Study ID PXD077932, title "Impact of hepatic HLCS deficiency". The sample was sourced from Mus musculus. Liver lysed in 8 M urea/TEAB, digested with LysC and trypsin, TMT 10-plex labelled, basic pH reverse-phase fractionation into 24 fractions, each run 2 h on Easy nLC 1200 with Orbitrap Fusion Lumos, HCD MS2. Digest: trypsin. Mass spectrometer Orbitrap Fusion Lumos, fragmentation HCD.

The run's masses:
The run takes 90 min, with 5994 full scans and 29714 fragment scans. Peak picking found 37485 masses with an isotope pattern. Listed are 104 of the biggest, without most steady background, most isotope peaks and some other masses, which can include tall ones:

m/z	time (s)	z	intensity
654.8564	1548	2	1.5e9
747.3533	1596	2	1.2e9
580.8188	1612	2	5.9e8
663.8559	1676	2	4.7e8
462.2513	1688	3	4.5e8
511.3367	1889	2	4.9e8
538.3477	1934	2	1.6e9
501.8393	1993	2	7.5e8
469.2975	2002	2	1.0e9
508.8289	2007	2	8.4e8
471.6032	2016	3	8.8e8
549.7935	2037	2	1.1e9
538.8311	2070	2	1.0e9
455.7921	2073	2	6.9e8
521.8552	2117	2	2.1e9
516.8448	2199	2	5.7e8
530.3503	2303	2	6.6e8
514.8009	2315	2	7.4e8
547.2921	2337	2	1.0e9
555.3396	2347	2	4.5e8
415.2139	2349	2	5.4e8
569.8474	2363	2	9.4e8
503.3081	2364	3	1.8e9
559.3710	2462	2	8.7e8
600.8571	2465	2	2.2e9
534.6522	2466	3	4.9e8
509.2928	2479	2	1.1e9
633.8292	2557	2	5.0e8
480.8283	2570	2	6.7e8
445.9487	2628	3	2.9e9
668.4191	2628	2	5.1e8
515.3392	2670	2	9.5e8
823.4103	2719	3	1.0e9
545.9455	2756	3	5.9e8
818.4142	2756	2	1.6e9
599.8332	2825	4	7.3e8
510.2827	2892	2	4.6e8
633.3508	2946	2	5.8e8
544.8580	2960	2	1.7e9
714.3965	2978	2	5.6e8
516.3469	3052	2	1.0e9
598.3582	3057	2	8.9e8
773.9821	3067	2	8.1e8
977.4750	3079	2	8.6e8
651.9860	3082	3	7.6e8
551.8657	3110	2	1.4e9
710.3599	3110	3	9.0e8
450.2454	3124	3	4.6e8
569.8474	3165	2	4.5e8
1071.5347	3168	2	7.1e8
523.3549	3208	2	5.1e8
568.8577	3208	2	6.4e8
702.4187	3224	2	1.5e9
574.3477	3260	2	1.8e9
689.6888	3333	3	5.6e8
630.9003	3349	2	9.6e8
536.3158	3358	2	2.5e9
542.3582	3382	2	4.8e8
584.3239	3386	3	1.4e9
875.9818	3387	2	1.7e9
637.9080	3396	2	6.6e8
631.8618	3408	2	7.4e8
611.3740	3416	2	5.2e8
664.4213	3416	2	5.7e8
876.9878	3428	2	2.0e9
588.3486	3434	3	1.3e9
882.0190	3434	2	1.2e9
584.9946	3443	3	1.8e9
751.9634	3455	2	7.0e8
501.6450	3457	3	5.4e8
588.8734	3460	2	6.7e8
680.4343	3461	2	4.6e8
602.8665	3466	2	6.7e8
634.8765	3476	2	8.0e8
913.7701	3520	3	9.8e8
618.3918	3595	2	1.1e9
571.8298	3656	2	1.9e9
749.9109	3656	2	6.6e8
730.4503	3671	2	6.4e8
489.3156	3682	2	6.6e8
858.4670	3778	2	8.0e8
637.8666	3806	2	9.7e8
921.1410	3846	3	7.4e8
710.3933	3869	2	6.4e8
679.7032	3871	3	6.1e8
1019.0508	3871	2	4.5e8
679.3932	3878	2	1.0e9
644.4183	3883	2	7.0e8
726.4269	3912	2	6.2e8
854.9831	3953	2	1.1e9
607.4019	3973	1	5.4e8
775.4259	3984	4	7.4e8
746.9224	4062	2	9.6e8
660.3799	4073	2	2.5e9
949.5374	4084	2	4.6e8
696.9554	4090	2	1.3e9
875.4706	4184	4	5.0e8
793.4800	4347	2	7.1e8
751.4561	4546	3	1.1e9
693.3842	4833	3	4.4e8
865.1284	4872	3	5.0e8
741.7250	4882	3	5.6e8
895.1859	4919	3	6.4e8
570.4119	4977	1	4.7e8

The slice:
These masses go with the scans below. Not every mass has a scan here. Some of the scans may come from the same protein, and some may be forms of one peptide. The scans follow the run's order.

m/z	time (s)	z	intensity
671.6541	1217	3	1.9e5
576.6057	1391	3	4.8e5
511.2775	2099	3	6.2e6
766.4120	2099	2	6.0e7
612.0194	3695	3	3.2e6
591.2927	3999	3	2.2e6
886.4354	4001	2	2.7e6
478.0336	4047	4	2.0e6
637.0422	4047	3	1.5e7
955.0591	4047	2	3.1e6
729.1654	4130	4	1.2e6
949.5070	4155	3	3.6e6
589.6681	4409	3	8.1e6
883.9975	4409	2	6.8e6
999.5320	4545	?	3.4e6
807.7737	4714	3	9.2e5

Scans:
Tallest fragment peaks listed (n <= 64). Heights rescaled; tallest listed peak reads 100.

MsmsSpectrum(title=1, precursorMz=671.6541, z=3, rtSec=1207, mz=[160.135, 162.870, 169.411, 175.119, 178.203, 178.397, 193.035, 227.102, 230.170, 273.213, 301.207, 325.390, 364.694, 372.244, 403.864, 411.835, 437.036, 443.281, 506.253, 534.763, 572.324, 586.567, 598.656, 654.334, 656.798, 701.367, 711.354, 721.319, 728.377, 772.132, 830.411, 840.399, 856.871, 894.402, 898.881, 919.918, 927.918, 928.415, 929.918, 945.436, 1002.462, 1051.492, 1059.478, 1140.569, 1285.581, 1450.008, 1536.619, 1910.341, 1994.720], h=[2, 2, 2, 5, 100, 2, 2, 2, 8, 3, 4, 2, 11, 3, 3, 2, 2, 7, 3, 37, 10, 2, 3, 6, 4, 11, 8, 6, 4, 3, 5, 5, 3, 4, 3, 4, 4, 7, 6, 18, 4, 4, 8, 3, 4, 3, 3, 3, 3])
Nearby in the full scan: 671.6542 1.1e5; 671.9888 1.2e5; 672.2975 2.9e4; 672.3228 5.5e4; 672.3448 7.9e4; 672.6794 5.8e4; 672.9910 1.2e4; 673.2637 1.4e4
ID: [TMT6plex]-AAAEEEDGGPEGPNRER
Conf.: 0.99
Identified fragments: 175.119 (y1), 728.377 (y6), 364.694 (y6 2+), 506.253 (y9 2+), 534.763 (y10 2+), 656.798 (y12 2+), 721.319 (y13 2+), 856.871 (y16 2+), 301.207 (b1), 372.244 (b2), 443.281 (b3), 572.324 (b4), 701.367 (b5), 830.411 (b6), 945.436 (b7), 1002.462 (b8), 1059.478 (b9), 1285.581 (b11), 919.918 (b16 2+), 654.334 (y5-NH3), 711.354 (y6-NH3), 840.399 (y7-NH3), 1051.492 (y10-NH3), 273.213 (a1), 227.102 (internal-PE), 230.170 (tag ion)

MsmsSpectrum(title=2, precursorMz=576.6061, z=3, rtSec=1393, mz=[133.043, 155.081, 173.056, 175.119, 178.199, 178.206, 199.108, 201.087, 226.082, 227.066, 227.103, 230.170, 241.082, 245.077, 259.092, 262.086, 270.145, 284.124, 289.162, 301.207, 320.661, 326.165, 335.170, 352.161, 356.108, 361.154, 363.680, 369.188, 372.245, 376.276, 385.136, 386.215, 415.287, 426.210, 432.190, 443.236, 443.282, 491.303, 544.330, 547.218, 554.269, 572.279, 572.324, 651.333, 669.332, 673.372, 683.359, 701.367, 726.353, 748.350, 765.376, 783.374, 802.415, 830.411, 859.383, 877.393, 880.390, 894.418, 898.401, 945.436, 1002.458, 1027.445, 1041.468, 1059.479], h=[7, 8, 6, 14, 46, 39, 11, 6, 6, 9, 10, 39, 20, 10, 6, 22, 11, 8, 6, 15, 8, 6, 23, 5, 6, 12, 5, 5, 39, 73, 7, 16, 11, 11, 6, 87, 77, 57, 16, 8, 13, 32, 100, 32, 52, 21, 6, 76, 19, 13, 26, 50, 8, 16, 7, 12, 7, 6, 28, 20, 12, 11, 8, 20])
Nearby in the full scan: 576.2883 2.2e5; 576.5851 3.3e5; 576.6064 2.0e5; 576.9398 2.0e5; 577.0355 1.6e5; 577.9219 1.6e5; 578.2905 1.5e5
Relative to scan 1, this peptide measures about 285.14 Da lighter. The peaks in common include scan 1's b3, b4, b5, b6, b7, b8, b9 and y1. Moved by the same mass, divided by the ion's charge: scan 1's y6 to 443.236 (y4 here), y9 2+ to 363.680 (y7 2+ here).
ID: [TMT6plex]-AAAEEEDGGPEGPNR
Conf.: 0.99
Identified fragments: 175.119 (y1), 289.162 (y2), 386.215 (y3), 443.236 (y4), 572.279 (y5), 669.332 (y6), 335.170 (y6 2+), 726.353 (y7), 363.680 (y7 2+), 783.374 (y8), 898.401 (y9), 1027.445 (y10), 301.207 (b1), 372.245 (b2), 443.282 (b3), 572.324 (b4), 701.367 (b5), 830.411 (b6), 945.436 (b7), 1002.458 (b8), 1059.479 (b9), 369.188 (y3-NH3), 426.210 (y4-NH3), 554.269 (y5-H2O), 326.165 (y6-H2O 2+), 880.390 (y9-H2O), 683.359 (b5-H2O), 1041.468 (b9-H2O), 415.287 (a3), 544.330 (a4), 673.372 (a5), 802.415 (a6), 155.081 (internal-GP), 173.056 (internal-DG), 199.108 (internal-PE-CO), 201.087 (internal-AE), 227.066 (internal-ED-H2O), 227.103 (internal-PE), 241.082 (internal-EE-H2O), 245.077 (internal-ED), 259.092 (internal-EE), 284.124 (internal-GPE), 230.170 (tag ion)

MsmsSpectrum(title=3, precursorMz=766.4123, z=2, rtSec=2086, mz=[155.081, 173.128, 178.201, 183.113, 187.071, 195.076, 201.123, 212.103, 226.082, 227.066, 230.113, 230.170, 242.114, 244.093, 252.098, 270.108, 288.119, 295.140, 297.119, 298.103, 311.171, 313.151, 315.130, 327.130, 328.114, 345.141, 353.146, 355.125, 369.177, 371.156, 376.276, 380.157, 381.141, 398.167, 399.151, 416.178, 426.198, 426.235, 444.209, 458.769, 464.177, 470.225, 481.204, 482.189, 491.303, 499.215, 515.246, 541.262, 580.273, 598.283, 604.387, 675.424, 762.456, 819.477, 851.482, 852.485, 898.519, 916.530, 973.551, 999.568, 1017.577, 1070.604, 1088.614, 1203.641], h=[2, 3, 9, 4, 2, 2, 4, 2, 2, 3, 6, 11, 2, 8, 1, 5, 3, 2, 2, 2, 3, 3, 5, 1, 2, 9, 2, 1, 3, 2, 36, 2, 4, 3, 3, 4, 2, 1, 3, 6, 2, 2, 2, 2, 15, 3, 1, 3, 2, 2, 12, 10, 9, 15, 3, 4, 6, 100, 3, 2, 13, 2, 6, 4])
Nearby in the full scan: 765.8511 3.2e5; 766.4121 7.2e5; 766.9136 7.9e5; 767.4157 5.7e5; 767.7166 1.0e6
ID: VTQDATPGSALDK[TMT6plex]
Conf.: 0.99
Identified fragments: 376.276 (y1), 491.303 (y2), 604.387 (y3), 675.424 (y4), 762.456 (y5), 819.477 (y6), 916.530 (y7), 458.769 (y7 2+), 1017.577 (y8), 1088.614 (y9), 1203.641 (y10), 201.123 (b2), 444.209 (b4), 515.246 (b5), 898.519 (y7-H2O), 999.568 (y8-H2O), 1070.604 (y9-H2O), 183.113 (b2-H2O), 311.171 (b3-H2O), 426.198 (b4-H2O), 598.283 (b6-H2O), 173.128 (a2), 155.081 (internal-PG), 187.071 (internal-DA), 212.103 (internal-TQ-H2O), 230.113 (internal-TQ), 242.114 (internal-PGS), 244.093 (internal-QD), 270.108 (internal-DAT-H2O), 288.119 (internal-DAT), 313.151 (internal-PGSA), 315.130 (internal-QDA), 327.130 (internal-TQD-H2O), 345.141 (internal-TQD), 416.178 (internal-TQDA), 426.235 (internal-PGSAL), 541.262 (internal-PGSALD), 230.170 (tag ion)

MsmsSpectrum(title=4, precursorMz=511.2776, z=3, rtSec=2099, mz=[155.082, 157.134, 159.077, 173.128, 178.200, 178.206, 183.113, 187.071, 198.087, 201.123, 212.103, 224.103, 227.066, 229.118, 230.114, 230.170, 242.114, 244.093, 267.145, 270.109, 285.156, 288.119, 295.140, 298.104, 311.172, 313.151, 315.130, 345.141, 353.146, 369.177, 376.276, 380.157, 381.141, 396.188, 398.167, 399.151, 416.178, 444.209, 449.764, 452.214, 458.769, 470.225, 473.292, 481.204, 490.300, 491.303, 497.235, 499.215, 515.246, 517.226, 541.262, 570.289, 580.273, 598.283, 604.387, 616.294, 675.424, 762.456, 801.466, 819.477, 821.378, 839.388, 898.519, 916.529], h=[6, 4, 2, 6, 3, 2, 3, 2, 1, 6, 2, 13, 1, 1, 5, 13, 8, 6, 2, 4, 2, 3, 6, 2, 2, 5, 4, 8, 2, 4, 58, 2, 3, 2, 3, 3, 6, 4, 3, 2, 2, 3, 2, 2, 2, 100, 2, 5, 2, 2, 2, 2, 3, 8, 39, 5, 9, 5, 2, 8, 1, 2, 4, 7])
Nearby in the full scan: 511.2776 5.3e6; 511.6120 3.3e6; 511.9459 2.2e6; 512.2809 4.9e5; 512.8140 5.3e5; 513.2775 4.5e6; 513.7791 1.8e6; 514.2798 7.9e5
The same neutral mass as scan 3, at another charge and at about the same time. Shared peaks include that scan's y1, y2, y3, y4, y5, y6, y7 and y7 2+.
ID: VTQDATPGSALDK[TMT6plex]
Conf.: 0.99
Identified fragments: 376.276 (y1), 491.303 (y2), 604.387 (y3), 675.424 (y4), 762.456 (y5), 819.477 (y6), 916.529 (y7), 458.769 (y7 2+), 201.123 (b2), 444.209 (b4), 515.246 (b5), 616.294 (b6), 473.292 (y2-H2O), 801.466 (y6-H2O), 898.519 (y7-H2O), 449.764 (y7-H2O 2+), 183.113 (b2-H2O), 311.172 (b3-H2O), 497.235 (b5-H2O), 598.283 (b6-H2O), 839.388 (b9-H2O), 173.128 (a2), 155.082 (internal-PG), 159.077 (internal-SA), 187.071 (internal-DA), 212.103 (internal-TQ-H2O), 224.103 (internal-PGS-H2O), 229.118 (internal-LD), 230.114 (internal-TQ), 242.114 (internal-PGS), 244.093 (internal-QD), 270.109 (internal-DAT-H2O), 288.119 (internal-DAT), 313.151 (internal-PGSA), 315.130 (internal-QDA), 345.141 (internal-TQD), 416.178 (internal-TQDA), 541.262 (internal-PGSALD), 230.170 (tag ion)

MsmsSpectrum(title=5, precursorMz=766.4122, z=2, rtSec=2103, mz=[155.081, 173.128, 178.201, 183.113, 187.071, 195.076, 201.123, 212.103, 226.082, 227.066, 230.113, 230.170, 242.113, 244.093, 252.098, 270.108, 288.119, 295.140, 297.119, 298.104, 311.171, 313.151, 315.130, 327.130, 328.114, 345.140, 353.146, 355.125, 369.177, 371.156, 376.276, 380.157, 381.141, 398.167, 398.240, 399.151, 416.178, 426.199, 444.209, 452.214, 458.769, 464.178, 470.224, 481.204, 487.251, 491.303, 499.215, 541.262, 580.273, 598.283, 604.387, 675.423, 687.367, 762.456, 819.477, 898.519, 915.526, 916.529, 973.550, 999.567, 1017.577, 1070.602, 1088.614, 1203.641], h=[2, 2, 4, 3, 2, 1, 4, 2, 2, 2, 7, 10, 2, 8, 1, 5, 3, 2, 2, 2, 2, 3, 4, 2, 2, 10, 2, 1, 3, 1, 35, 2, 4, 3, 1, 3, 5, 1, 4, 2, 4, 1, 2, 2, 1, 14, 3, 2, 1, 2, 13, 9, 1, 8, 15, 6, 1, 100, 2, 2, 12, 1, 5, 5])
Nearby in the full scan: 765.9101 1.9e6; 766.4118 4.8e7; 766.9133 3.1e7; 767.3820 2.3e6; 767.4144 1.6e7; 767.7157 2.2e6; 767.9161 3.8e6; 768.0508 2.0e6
Same precursor as scan 3 and at about the same time. Recurring here: that scan's y4, y5, y6, y7, y7 2+, y8, y9 and y10.
ID: VTQDATPGSALDK[TMT6plex]
Conf.: 0.99
Identified fragments: 376.276 (y1), 491.303 (y2), 604.387 (y3), 675.423 (y4), 762.456 (y5), 819.477 (y6), 916.529 (y7), 458.769 (y7 2+), 1017.577 (y8), 1088.614 (y9), 1203.641 (y10), 201.123 (b2), 444.209 (b4), 898.519 (y7-H2O), 999.567 (y8-H2O), 1070.602 (y9-H2O), 183.113 (b2-H2O), 311.171 (b3-H2O), 426.199 (b4-H2O), 598.283 (b6-H2O), 173.128 (a2), 155.081 (internal-PG), 187.071 (internal-DA), 212.103 (internal-TQ-H2O), 230.113 (internal-TQ), 242.113 (internal-PGS), 244.093 (internal-QD), 270.108 (internal-DAT-H2O), 288.119 (internal-DAT), 313.151 (internal-PGSA), 315.130 (internal-QDA), 327.130 (internal-TQD-H2O), 345.140 (internal-TQD), 416.178 (internal-TQDA), 541.262 (internal-PGSALD), 230.170 (tag ion)

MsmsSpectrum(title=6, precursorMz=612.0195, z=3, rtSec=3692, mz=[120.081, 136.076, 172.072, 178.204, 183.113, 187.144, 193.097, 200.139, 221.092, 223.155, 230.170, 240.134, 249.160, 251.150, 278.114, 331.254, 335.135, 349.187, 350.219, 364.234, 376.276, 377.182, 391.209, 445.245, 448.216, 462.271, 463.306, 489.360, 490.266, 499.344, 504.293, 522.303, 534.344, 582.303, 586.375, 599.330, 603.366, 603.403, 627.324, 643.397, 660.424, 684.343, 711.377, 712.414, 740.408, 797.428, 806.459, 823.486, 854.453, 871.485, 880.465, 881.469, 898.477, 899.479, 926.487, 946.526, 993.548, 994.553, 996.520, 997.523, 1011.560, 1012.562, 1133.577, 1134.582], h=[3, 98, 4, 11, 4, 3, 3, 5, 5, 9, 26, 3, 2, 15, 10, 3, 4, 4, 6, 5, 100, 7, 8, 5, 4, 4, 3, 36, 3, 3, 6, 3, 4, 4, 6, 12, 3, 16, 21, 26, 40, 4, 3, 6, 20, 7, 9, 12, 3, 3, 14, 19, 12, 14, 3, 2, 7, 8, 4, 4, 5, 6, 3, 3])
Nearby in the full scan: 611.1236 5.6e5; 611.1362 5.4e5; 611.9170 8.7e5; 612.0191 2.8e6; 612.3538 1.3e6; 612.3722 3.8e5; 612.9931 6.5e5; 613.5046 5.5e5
ID: GGYVLHIGTIYGNLK[TMT6plex]
Conf.: 0.99
Identified fragments: 376.276 (y1), 489.360 (y2), 603.403 (y3), 660.424 (y4), 823.486 (y5), 278.114 (b3), 377.182 (b4), 490.266 (b5), 627.324 (b6), 740.408 (b7), 797.428 (b8), 898.477 (b9), 1011.560 (b10), 586.375 (y3-NH3), 643.397 (y4-NH3), 806.459 (y5-NH3), 880.465 (b9-H2O), 993.548 (b10-H2O), 349.187 (a4), 462.271 (a5), 599.330 (a6), 712.414 (a7), 172.072 (internal-GN), 193.097 (internal-GY-CO), 221.092 (internal-GY), 223.155 (internal-LH-CO), 251.150 (internal-LH), 335.135 (internal-YGN), 350.219 (internal-VLH), 364.234 (internal-LHI), 448.216 (internal-IYGN), 463.306 (internal-VLHI), 136.076 (immonium Y), 230.170 (tag ion), 994.553 (b10-H2O isotope), 1012.562 (b10 isotope)

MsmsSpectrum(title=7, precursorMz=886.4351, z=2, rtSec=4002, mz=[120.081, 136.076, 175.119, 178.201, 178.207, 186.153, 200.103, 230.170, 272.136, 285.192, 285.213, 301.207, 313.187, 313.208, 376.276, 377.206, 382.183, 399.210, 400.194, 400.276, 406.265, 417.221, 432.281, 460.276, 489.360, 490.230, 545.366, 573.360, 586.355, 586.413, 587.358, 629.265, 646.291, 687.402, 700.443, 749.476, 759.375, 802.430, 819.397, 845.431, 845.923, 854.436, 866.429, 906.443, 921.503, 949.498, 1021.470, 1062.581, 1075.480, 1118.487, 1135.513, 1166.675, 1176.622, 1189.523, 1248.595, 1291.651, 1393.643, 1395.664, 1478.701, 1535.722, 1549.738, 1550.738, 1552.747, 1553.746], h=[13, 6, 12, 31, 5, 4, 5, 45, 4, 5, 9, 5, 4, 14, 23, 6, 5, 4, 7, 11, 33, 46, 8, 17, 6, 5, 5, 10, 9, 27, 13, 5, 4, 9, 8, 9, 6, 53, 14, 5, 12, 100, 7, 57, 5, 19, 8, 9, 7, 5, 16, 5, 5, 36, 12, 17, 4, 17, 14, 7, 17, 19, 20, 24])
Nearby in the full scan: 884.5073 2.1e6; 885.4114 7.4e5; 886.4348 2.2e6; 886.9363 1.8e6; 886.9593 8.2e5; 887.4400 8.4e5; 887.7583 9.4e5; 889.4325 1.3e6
ID: [TMT6plex]-M[Oxidation]FLNDFLNDQNR
Conf.: 0.99
Identified fragments: 175.119 (y1), 417.221 (y3), 646.291 (y5), 759.375 (y6), 906.443 (y7), 1021.470 (y8), 1135.513 (y9), 1248.595 (y10), 1395.664 (y11), 377.206 (b1), 866.429 (b5), 272.136 (y2-NH3), 399.210 (y3-H2O), 400.194 (y3-NH3), 629.265 (y5-NH3), 1118.487 (y9-NH3), 460.276 (b2-CH4SO), 573.360 (b3-CH4SO), 687.402 (b4-CH4SO), 802.430 (b5-CH4SO), 949.498 (b6-CH4SO), 1062.581 (b7-CH4SO), 1176.622 (b8-CH4SO), 1291.651 (b9-CH4SO), 854.436 (prec-CH4SO 2+), 490.230 (internal-FLND), 120.081 (immonium F), 230.170 (tag ion)

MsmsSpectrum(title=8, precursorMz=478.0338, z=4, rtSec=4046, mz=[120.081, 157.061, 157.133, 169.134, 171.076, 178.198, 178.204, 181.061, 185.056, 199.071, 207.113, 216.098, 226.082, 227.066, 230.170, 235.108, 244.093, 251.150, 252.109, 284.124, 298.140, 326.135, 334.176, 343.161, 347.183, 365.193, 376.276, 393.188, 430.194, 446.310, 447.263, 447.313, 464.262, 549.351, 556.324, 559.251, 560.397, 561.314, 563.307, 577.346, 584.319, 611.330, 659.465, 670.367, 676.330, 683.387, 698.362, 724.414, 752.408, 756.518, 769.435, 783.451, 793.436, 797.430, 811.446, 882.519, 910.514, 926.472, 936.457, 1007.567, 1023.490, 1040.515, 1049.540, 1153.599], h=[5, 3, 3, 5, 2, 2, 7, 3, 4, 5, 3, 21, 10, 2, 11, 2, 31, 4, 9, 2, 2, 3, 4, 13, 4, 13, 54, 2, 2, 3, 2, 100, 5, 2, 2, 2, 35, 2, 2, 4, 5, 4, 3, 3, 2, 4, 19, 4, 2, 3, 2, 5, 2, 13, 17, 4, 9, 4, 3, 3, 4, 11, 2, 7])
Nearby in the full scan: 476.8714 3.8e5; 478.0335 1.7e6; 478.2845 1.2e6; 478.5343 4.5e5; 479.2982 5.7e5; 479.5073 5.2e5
ID: NEVSFVIHNLPVLAK[TMT6plex]
Conf.: 0.99
Identified fragments: 376.276 (y1), 447.313 (y2), 560.397 (y3), 659.465 (y4), 756.518 (y5), 244.093 (b2), 343.161 (b3), 430.194 (b4), 676.330 (b6), 926.472 (b8), 1040.515 (b9), 1153.599 (b10), 226.082 (b2-H2O), 227.066 (b2-NH3), 326.135 (b3-NH3), 559.251 (b5-H2O), 1023.490 (b9-NH3), 216.098 (a2), 207.113 (internal-SF-CO), 235.108 (internal-SF), 251.150 (internal-IH), 252.109 (internal-HN), 334.176 (internal-VSF), 365.193 (internal-IHN), 447.263 (internal-SFVI), 464.262 (internal-VIHN), 120.081 (immonium F), 230.170 (tag ion)

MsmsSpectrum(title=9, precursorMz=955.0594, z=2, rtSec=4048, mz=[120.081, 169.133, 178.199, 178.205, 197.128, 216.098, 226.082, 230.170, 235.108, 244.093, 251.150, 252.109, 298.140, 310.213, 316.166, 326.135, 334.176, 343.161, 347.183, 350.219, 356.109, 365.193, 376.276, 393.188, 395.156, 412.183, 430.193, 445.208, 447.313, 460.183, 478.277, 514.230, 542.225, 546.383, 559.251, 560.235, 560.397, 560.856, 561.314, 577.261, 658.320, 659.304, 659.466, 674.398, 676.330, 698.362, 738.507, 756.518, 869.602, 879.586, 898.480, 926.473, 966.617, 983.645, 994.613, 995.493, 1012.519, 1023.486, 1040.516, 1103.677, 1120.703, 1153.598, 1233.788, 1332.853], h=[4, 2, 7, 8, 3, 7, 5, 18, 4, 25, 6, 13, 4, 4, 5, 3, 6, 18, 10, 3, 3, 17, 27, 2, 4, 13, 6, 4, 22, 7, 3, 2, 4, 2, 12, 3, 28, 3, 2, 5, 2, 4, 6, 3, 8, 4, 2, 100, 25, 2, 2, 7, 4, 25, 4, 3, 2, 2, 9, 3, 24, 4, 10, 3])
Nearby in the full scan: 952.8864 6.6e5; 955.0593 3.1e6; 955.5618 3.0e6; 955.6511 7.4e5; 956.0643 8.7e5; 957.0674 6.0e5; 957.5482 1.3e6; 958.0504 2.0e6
Same neutral mass as scan 8, in a different charge state and at about the same time. Shared peaks include that scan's b8, b9, b10, y1, y2, y3, y4 and y5.
ID: NEVSFVIHNLPVLAK[TMT6plex]
Conf.: 0.99
Identified fragments: 376.276 (y1), 447.313 (y2), 560.397 (y3), 659.466 (y4), 756.518 (y5), 869.602 (y6), 983.645 (y7), 1120.703 (y8), 560.856 (y8 2+), 1233.788 (y9), 1332.853 (y10), 244.093 (b2), 343.161 (b3), 430.193 (b4), 577.261 (b5), 676.330 (b6), 926.473 (b8), 1040.516 (b9), 1153.598 (b10), 966.617 (y7-NH3), 1103.677 (y8-NH3), 226.082 (b2-H2O), 326.135 (b3-NH3), 412.183 (b4-H2O), 559.251 (b5-H2O), 560.235 (b5-NH3), 658.320 (b6-H2O), 659.304 (b6-NH3), 1023.486 (b9-NH3), 216.098 (a2), 898.480 (a8), 1012.519 (a9), 169.133 (internal-PV-CO), 197.128 (internal-PV), 235.108 (internal-SF), 251.150 (internal-IH), 252.109 (internal-HN), 310.213 (internal-LPV), 316.166 (internal-VSF-H2O), 334.176 (internal-VSF), 350.219 (internal-VIH), 365.193 (internal-IHN), 478.277 (internal-IHNL), 120.081 (immonium F), 230.170 (tag ion)

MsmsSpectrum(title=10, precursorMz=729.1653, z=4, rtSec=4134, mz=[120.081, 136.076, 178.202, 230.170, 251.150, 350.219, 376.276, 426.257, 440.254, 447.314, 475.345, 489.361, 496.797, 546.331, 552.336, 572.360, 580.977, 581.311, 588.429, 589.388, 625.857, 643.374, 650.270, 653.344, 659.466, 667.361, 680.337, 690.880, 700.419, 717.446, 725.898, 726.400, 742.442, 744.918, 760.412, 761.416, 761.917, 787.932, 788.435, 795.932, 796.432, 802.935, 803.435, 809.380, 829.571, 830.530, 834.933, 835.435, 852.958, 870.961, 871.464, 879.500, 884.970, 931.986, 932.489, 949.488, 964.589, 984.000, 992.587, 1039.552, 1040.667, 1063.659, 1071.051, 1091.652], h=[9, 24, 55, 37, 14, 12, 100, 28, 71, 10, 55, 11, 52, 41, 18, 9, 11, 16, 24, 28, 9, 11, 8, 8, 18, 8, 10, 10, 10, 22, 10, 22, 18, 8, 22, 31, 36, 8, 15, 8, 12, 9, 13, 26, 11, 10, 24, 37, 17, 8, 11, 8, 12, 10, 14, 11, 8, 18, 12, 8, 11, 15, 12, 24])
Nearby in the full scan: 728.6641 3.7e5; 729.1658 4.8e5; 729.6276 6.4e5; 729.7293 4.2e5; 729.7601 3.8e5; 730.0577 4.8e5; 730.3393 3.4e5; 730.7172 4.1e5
ID: [TMT6plex]-LHTIVRGEDEAAM[Oxidation]VESVGLALVK[TMT6plex] via the M+2 peak
Conf.: 0.90
Identified fragments: 376.276 (y1), 475.345 (y2), 588.429 (y3), 659.466 (y4), 829.571 (y6), 625.857 (b9 2+), 725.898 (b11 2+), 761.416 (b12 2+), 834.933 (b13 2+), 984.000 (b16-NH3 2+), 230.170 (tag ion), 726.400 (b11 2+ isotope), 761.917 (b12 2+ isotope), 835.435 (b13 2+ isotope)

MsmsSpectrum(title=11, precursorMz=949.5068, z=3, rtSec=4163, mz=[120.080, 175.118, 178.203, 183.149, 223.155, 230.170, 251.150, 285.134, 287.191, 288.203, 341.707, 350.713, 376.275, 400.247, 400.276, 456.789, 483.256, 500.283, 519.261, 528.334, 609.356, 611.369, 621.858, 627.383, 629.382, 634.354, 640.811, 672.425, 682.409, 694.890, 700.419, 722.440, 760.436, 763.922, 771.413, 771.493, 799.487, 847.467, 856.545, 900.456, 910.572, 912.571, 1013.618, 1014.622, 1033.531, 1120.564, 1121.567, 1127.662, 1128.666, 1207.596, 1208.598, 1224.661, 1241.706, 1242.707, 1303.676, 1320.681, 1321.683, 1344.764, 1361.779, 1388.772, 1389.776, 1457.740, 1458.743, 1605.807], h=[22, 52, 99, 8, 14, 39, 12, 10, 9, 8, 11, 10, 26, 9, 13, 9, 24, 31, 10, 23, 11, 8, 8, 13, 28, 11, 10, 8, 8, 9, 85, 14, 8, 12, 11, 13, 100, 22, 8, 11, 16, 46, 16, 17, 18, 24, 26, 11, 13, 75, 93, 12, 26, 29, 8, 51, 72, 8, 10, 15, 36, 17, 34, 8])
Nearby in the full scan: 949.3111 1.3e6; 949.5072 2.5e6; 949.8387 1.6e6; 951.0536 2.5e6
ID: [TMT6plex]-GLQTAVLTNNFHLSSGESFLPLDR via the M+1 peak
Conf.: 0.99
Identified fragments: 175.118 (y1), 500.283 (y4), 760.436 (y6), 847.467 (y7), 1033.531 (y9), 1120.564 (y10), 1207.596 (y11), 1320.681 (y12), 1457.740 (y13), 287.191 (b1), 400.276 (b2), 528.334 (b3), 629.382 (b4), 700.419 (b5), 799.487 (b6), 912.571 (b7), 1013.618 (b8), 1127.662 (b9), 1241.706 (b10), 1388.772 (b11), 483.256 (y4-NH3), 611.369 (b4-H2O), 682.409 (b5-H2O), 672.425 (a5), 771.493 (a6), 223.155 (internal-HL-CO), 251.150 (internal-HL), 285.134 (internal-FH), 120.080 (immonium F), 230.170 (tag ion), 1014.622 (b8 isotope), 1121.567 (y10 isotope), 1128.666 (b9 isotope), 1208.598 (y11 isotope), 1242.707 (b10 isotope), 1321.683 (y12 isotope), 1389.776 (b11 isotope), 1458.743 (y13 isotope)

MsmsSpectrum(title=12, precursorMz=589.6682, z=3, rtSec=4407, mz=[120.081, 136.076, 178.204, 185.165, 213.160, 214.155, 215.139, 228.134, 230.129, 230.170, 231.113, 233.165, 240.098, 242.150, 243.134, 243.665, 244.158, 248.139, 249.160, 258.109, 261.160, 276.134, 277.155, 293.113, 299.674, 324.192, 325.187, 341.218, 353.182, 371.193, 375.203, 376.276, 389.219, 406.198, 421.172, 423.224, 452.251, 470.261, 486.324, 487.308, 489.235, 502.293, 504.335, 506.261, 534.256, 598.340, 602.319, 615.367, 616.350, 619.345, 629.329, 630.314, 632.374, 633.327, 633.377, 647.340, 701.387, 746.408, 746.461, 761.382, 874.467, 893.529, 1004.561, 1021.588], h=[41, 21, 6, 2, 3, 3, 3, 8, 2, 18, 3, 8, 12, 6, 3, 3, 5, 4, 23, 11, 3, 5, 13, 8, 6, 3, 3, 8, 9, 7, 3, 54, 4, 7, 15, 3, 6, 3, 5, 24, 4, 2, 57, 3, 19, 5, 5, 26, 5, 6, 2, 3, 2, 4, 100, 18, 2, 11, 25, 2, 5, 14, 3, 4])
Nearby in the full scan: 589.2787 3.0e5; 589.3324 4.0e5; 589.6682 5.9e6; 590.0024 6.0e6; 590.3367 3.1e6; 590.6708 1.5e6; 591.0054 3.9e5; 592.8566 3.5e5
ID: LYEQLVQFIEQK[TMT6plex]
Conf.: 0.99
Identified fragments: 376.276 (y1), 504.335 (y2), 633.377 (y3), 746.461 (y4), 893.529 (y5), 1021.588 (y6), 277.155 (b2), 406.198 (b3), 534.256 (b4), 647.340 (b5), 746.408 (b6), 874.467 (b7), 486.324 (y2-H2O), 487.308 (y2-NH3), 244.158 (y2-NH3 2+), 615.367 (y3-H2O), 616.350 (y3-NH3), 1004.561 (y6-NH3), 502.293 (y6-H2O 2+), 629.329 (b5-H2O), 630.314 (b5-NH3), 249.160 (a2), 506.261 (a4), 619.345 (a5), 185.165 (internal-LV-CO), 213.160 (internal-LV), 214.155 (internal-QL-CO), 215.139 (internal-IE-CO), 228.134 (internal-VQ), 233.165 (internal-FI-CO), 240.098 (internal-EQ-H2O), 242.150 (internal-QL), 243.134 (internal-IE), 248.139 (internal-QF-CO), 258.109 (internal-EQ), 261.160 (internal-FI), 276.134 (internal-QF), 293.113 (internal-YE), 341.218 (internal-QLV), 353.182 (internal-EQL-H2O), 371.193 (internal-EQL), 375.203 (internal-VQF), 389.219 (internal-QFI), 421.172 (internal-YEQ), 470.261 (internal-EQLV), 120.081 (immonium F), 136.076 (immonium Y), 230.170 (tag ion)

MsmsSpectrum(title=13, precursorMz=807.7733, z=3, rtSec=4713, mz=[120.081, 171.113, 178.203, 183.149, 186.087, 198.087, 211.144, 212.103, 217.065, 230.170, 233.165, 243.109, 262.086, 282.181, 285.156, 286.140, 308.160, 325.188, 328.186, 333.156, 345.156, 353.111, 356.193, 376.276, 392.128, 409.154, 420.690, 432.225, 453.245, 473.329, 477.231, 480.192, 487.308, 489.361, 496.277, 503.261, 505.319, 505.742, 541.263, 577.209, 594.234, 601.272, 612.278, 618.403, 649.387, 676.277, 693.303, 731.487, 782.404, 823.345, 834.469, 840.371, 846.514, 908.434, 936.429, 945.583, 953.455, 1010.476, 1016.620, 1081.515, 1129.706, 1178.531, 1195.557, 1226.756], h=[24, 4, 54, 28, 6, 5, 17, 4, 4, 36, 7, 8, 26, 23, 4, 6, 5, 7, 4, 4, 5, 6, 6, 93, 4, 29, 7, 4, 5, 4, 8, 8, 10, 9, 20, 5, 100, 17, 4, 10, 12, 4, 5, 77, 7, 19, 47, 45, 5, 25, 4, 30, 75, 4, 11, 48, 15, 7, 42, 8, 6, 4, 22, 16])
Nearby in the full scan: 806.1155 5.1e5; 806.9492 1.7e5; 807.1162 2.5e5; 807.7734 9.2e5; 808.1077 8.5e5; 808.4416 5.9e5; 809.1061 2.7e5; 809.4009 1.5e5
ID: M[Oxidation]NFANVFIGANPLAVDLLEK[TMT6plex]
Conf.: 0.99
Identified fragments: 376.276 (y1), 505.319 (y2), 618.403 (y3), 731.487 (y4), 846.514 (y5), 945.583 (y6), 1016.620 (y7), 1129.706 (y8), 1226.756 (y9), 262.086 (b2), 409.154 (b3), 480.192 (b4), 594.234 (b5), 693.303 (b6), 840.371 (b7), 953.455 (b8), 1010.476 (b9), 1081.515 (b10), 1195.557 (b11), 487.308 (y2-H2O), 198.087 (b2-CH4SO), 345.156 (b3-CH4SO), 392.128 (b3-NH3), 577.209 (b5-NH3), 676.277 (b6-NH3), 823.345 (b7-NH3), 936.429 (b8-NH3), 1178.531 (b11-NH3), 171.113 (internal-IG), 183.149 (internal-PL-CO), 186.087 (internal-AN), 211.144 (internal-PL), 212.103 (internal-NP), 243.109 (internal-GAN), 282.181 (internal-PLA), 285.156 (internal-ANV), 286.140 (internal-AVD), 325.188 (internal-NPL), 328.186 (internal-VDL), 333.156 (internal-NFA), 356.193 (internal-IGAN), 432.225 (internal-FANV), 496.277 (internal-PLAVD), 120.081 (immonium F), 230.170 (tag ion)

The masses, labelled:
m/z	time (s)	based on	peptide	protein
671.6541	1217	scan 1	[TMT6plex]-AAAEEEDGGPEGPNRER	Rnf5
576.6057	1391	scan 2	[TMT6plex]-AAAEEEDGGPEGPNR	Rnf5
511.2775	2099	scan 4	VTQDATPGSALDK[TMT6plex]	Hmgcs1
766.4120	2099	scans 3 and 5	VTQDATPGSALDK[TMT6plex]	Hmgcs1
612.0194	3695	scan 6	GGYVLHIGTIYGNLK[TMT6plex]	Aars1
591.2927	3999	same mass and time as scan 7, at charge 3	[TMT6plex]-M[Oxidation]FLNDFLNDQNR	Hmgcs1
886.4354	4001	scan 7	[TMT6plex]-M[Oxidation]FLNDFLNDQNR	Hmgcs1
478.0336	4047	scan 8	NEVSFVIHNLPVLAK[TMT6plex]	Sephs1
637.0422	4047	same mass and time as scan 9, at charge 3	NEVSFVIHNLPVLAK[TMT6plex]	Sephs1
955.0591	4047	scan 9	NEVSFVIHNLPVLAK[TMT6plex]	Sephs1
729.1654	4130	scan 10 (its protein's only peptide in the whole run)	[TMT6plex]-LHTIVRGEDEAAM[Oxidation]VESVGLALVK[TMT6plex] via the M+2 peak	Gne (rests on one peptide)
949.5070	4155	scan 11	[TMT6plex]-GLQTAVLTNNFHLSSGESFLPLDR via the M+1 peak	Acad10
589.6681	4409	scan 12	LYEQLVQFIEQK[TMT6plex]	Acad10
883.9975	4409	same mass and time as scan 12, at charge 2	LYEQLVQFIEQK[TMT6plex]	Acad10
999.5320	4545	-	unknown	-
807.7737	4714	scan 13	M[Oxidation]NFANVFIGANPLAVDLLEK[TMT6plex]	Mapk14

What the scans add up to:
- Scans 1 and 2: 2 peptides of E3 ubiquitin-protein ligase RNF5 (Rnf5, O35445). These scans cover residues 2-18 of its 180 residues.
- Scans 3, 4, 5 and 7: 2 peptides of Hydroxymethylglutaryl-CoA synthase, cytoplasmic (Hmgcs1, Q8JZK9). These scans cover residues 278-289 and 388-400 of its 520 residues.
- Scans 11 and 12: 2 peptides of Acyl-CoA dehydrogenase family member 10 (Acad10, Q8K370). These scans cover residues 149-172 and 666-677 of its 1069 residues.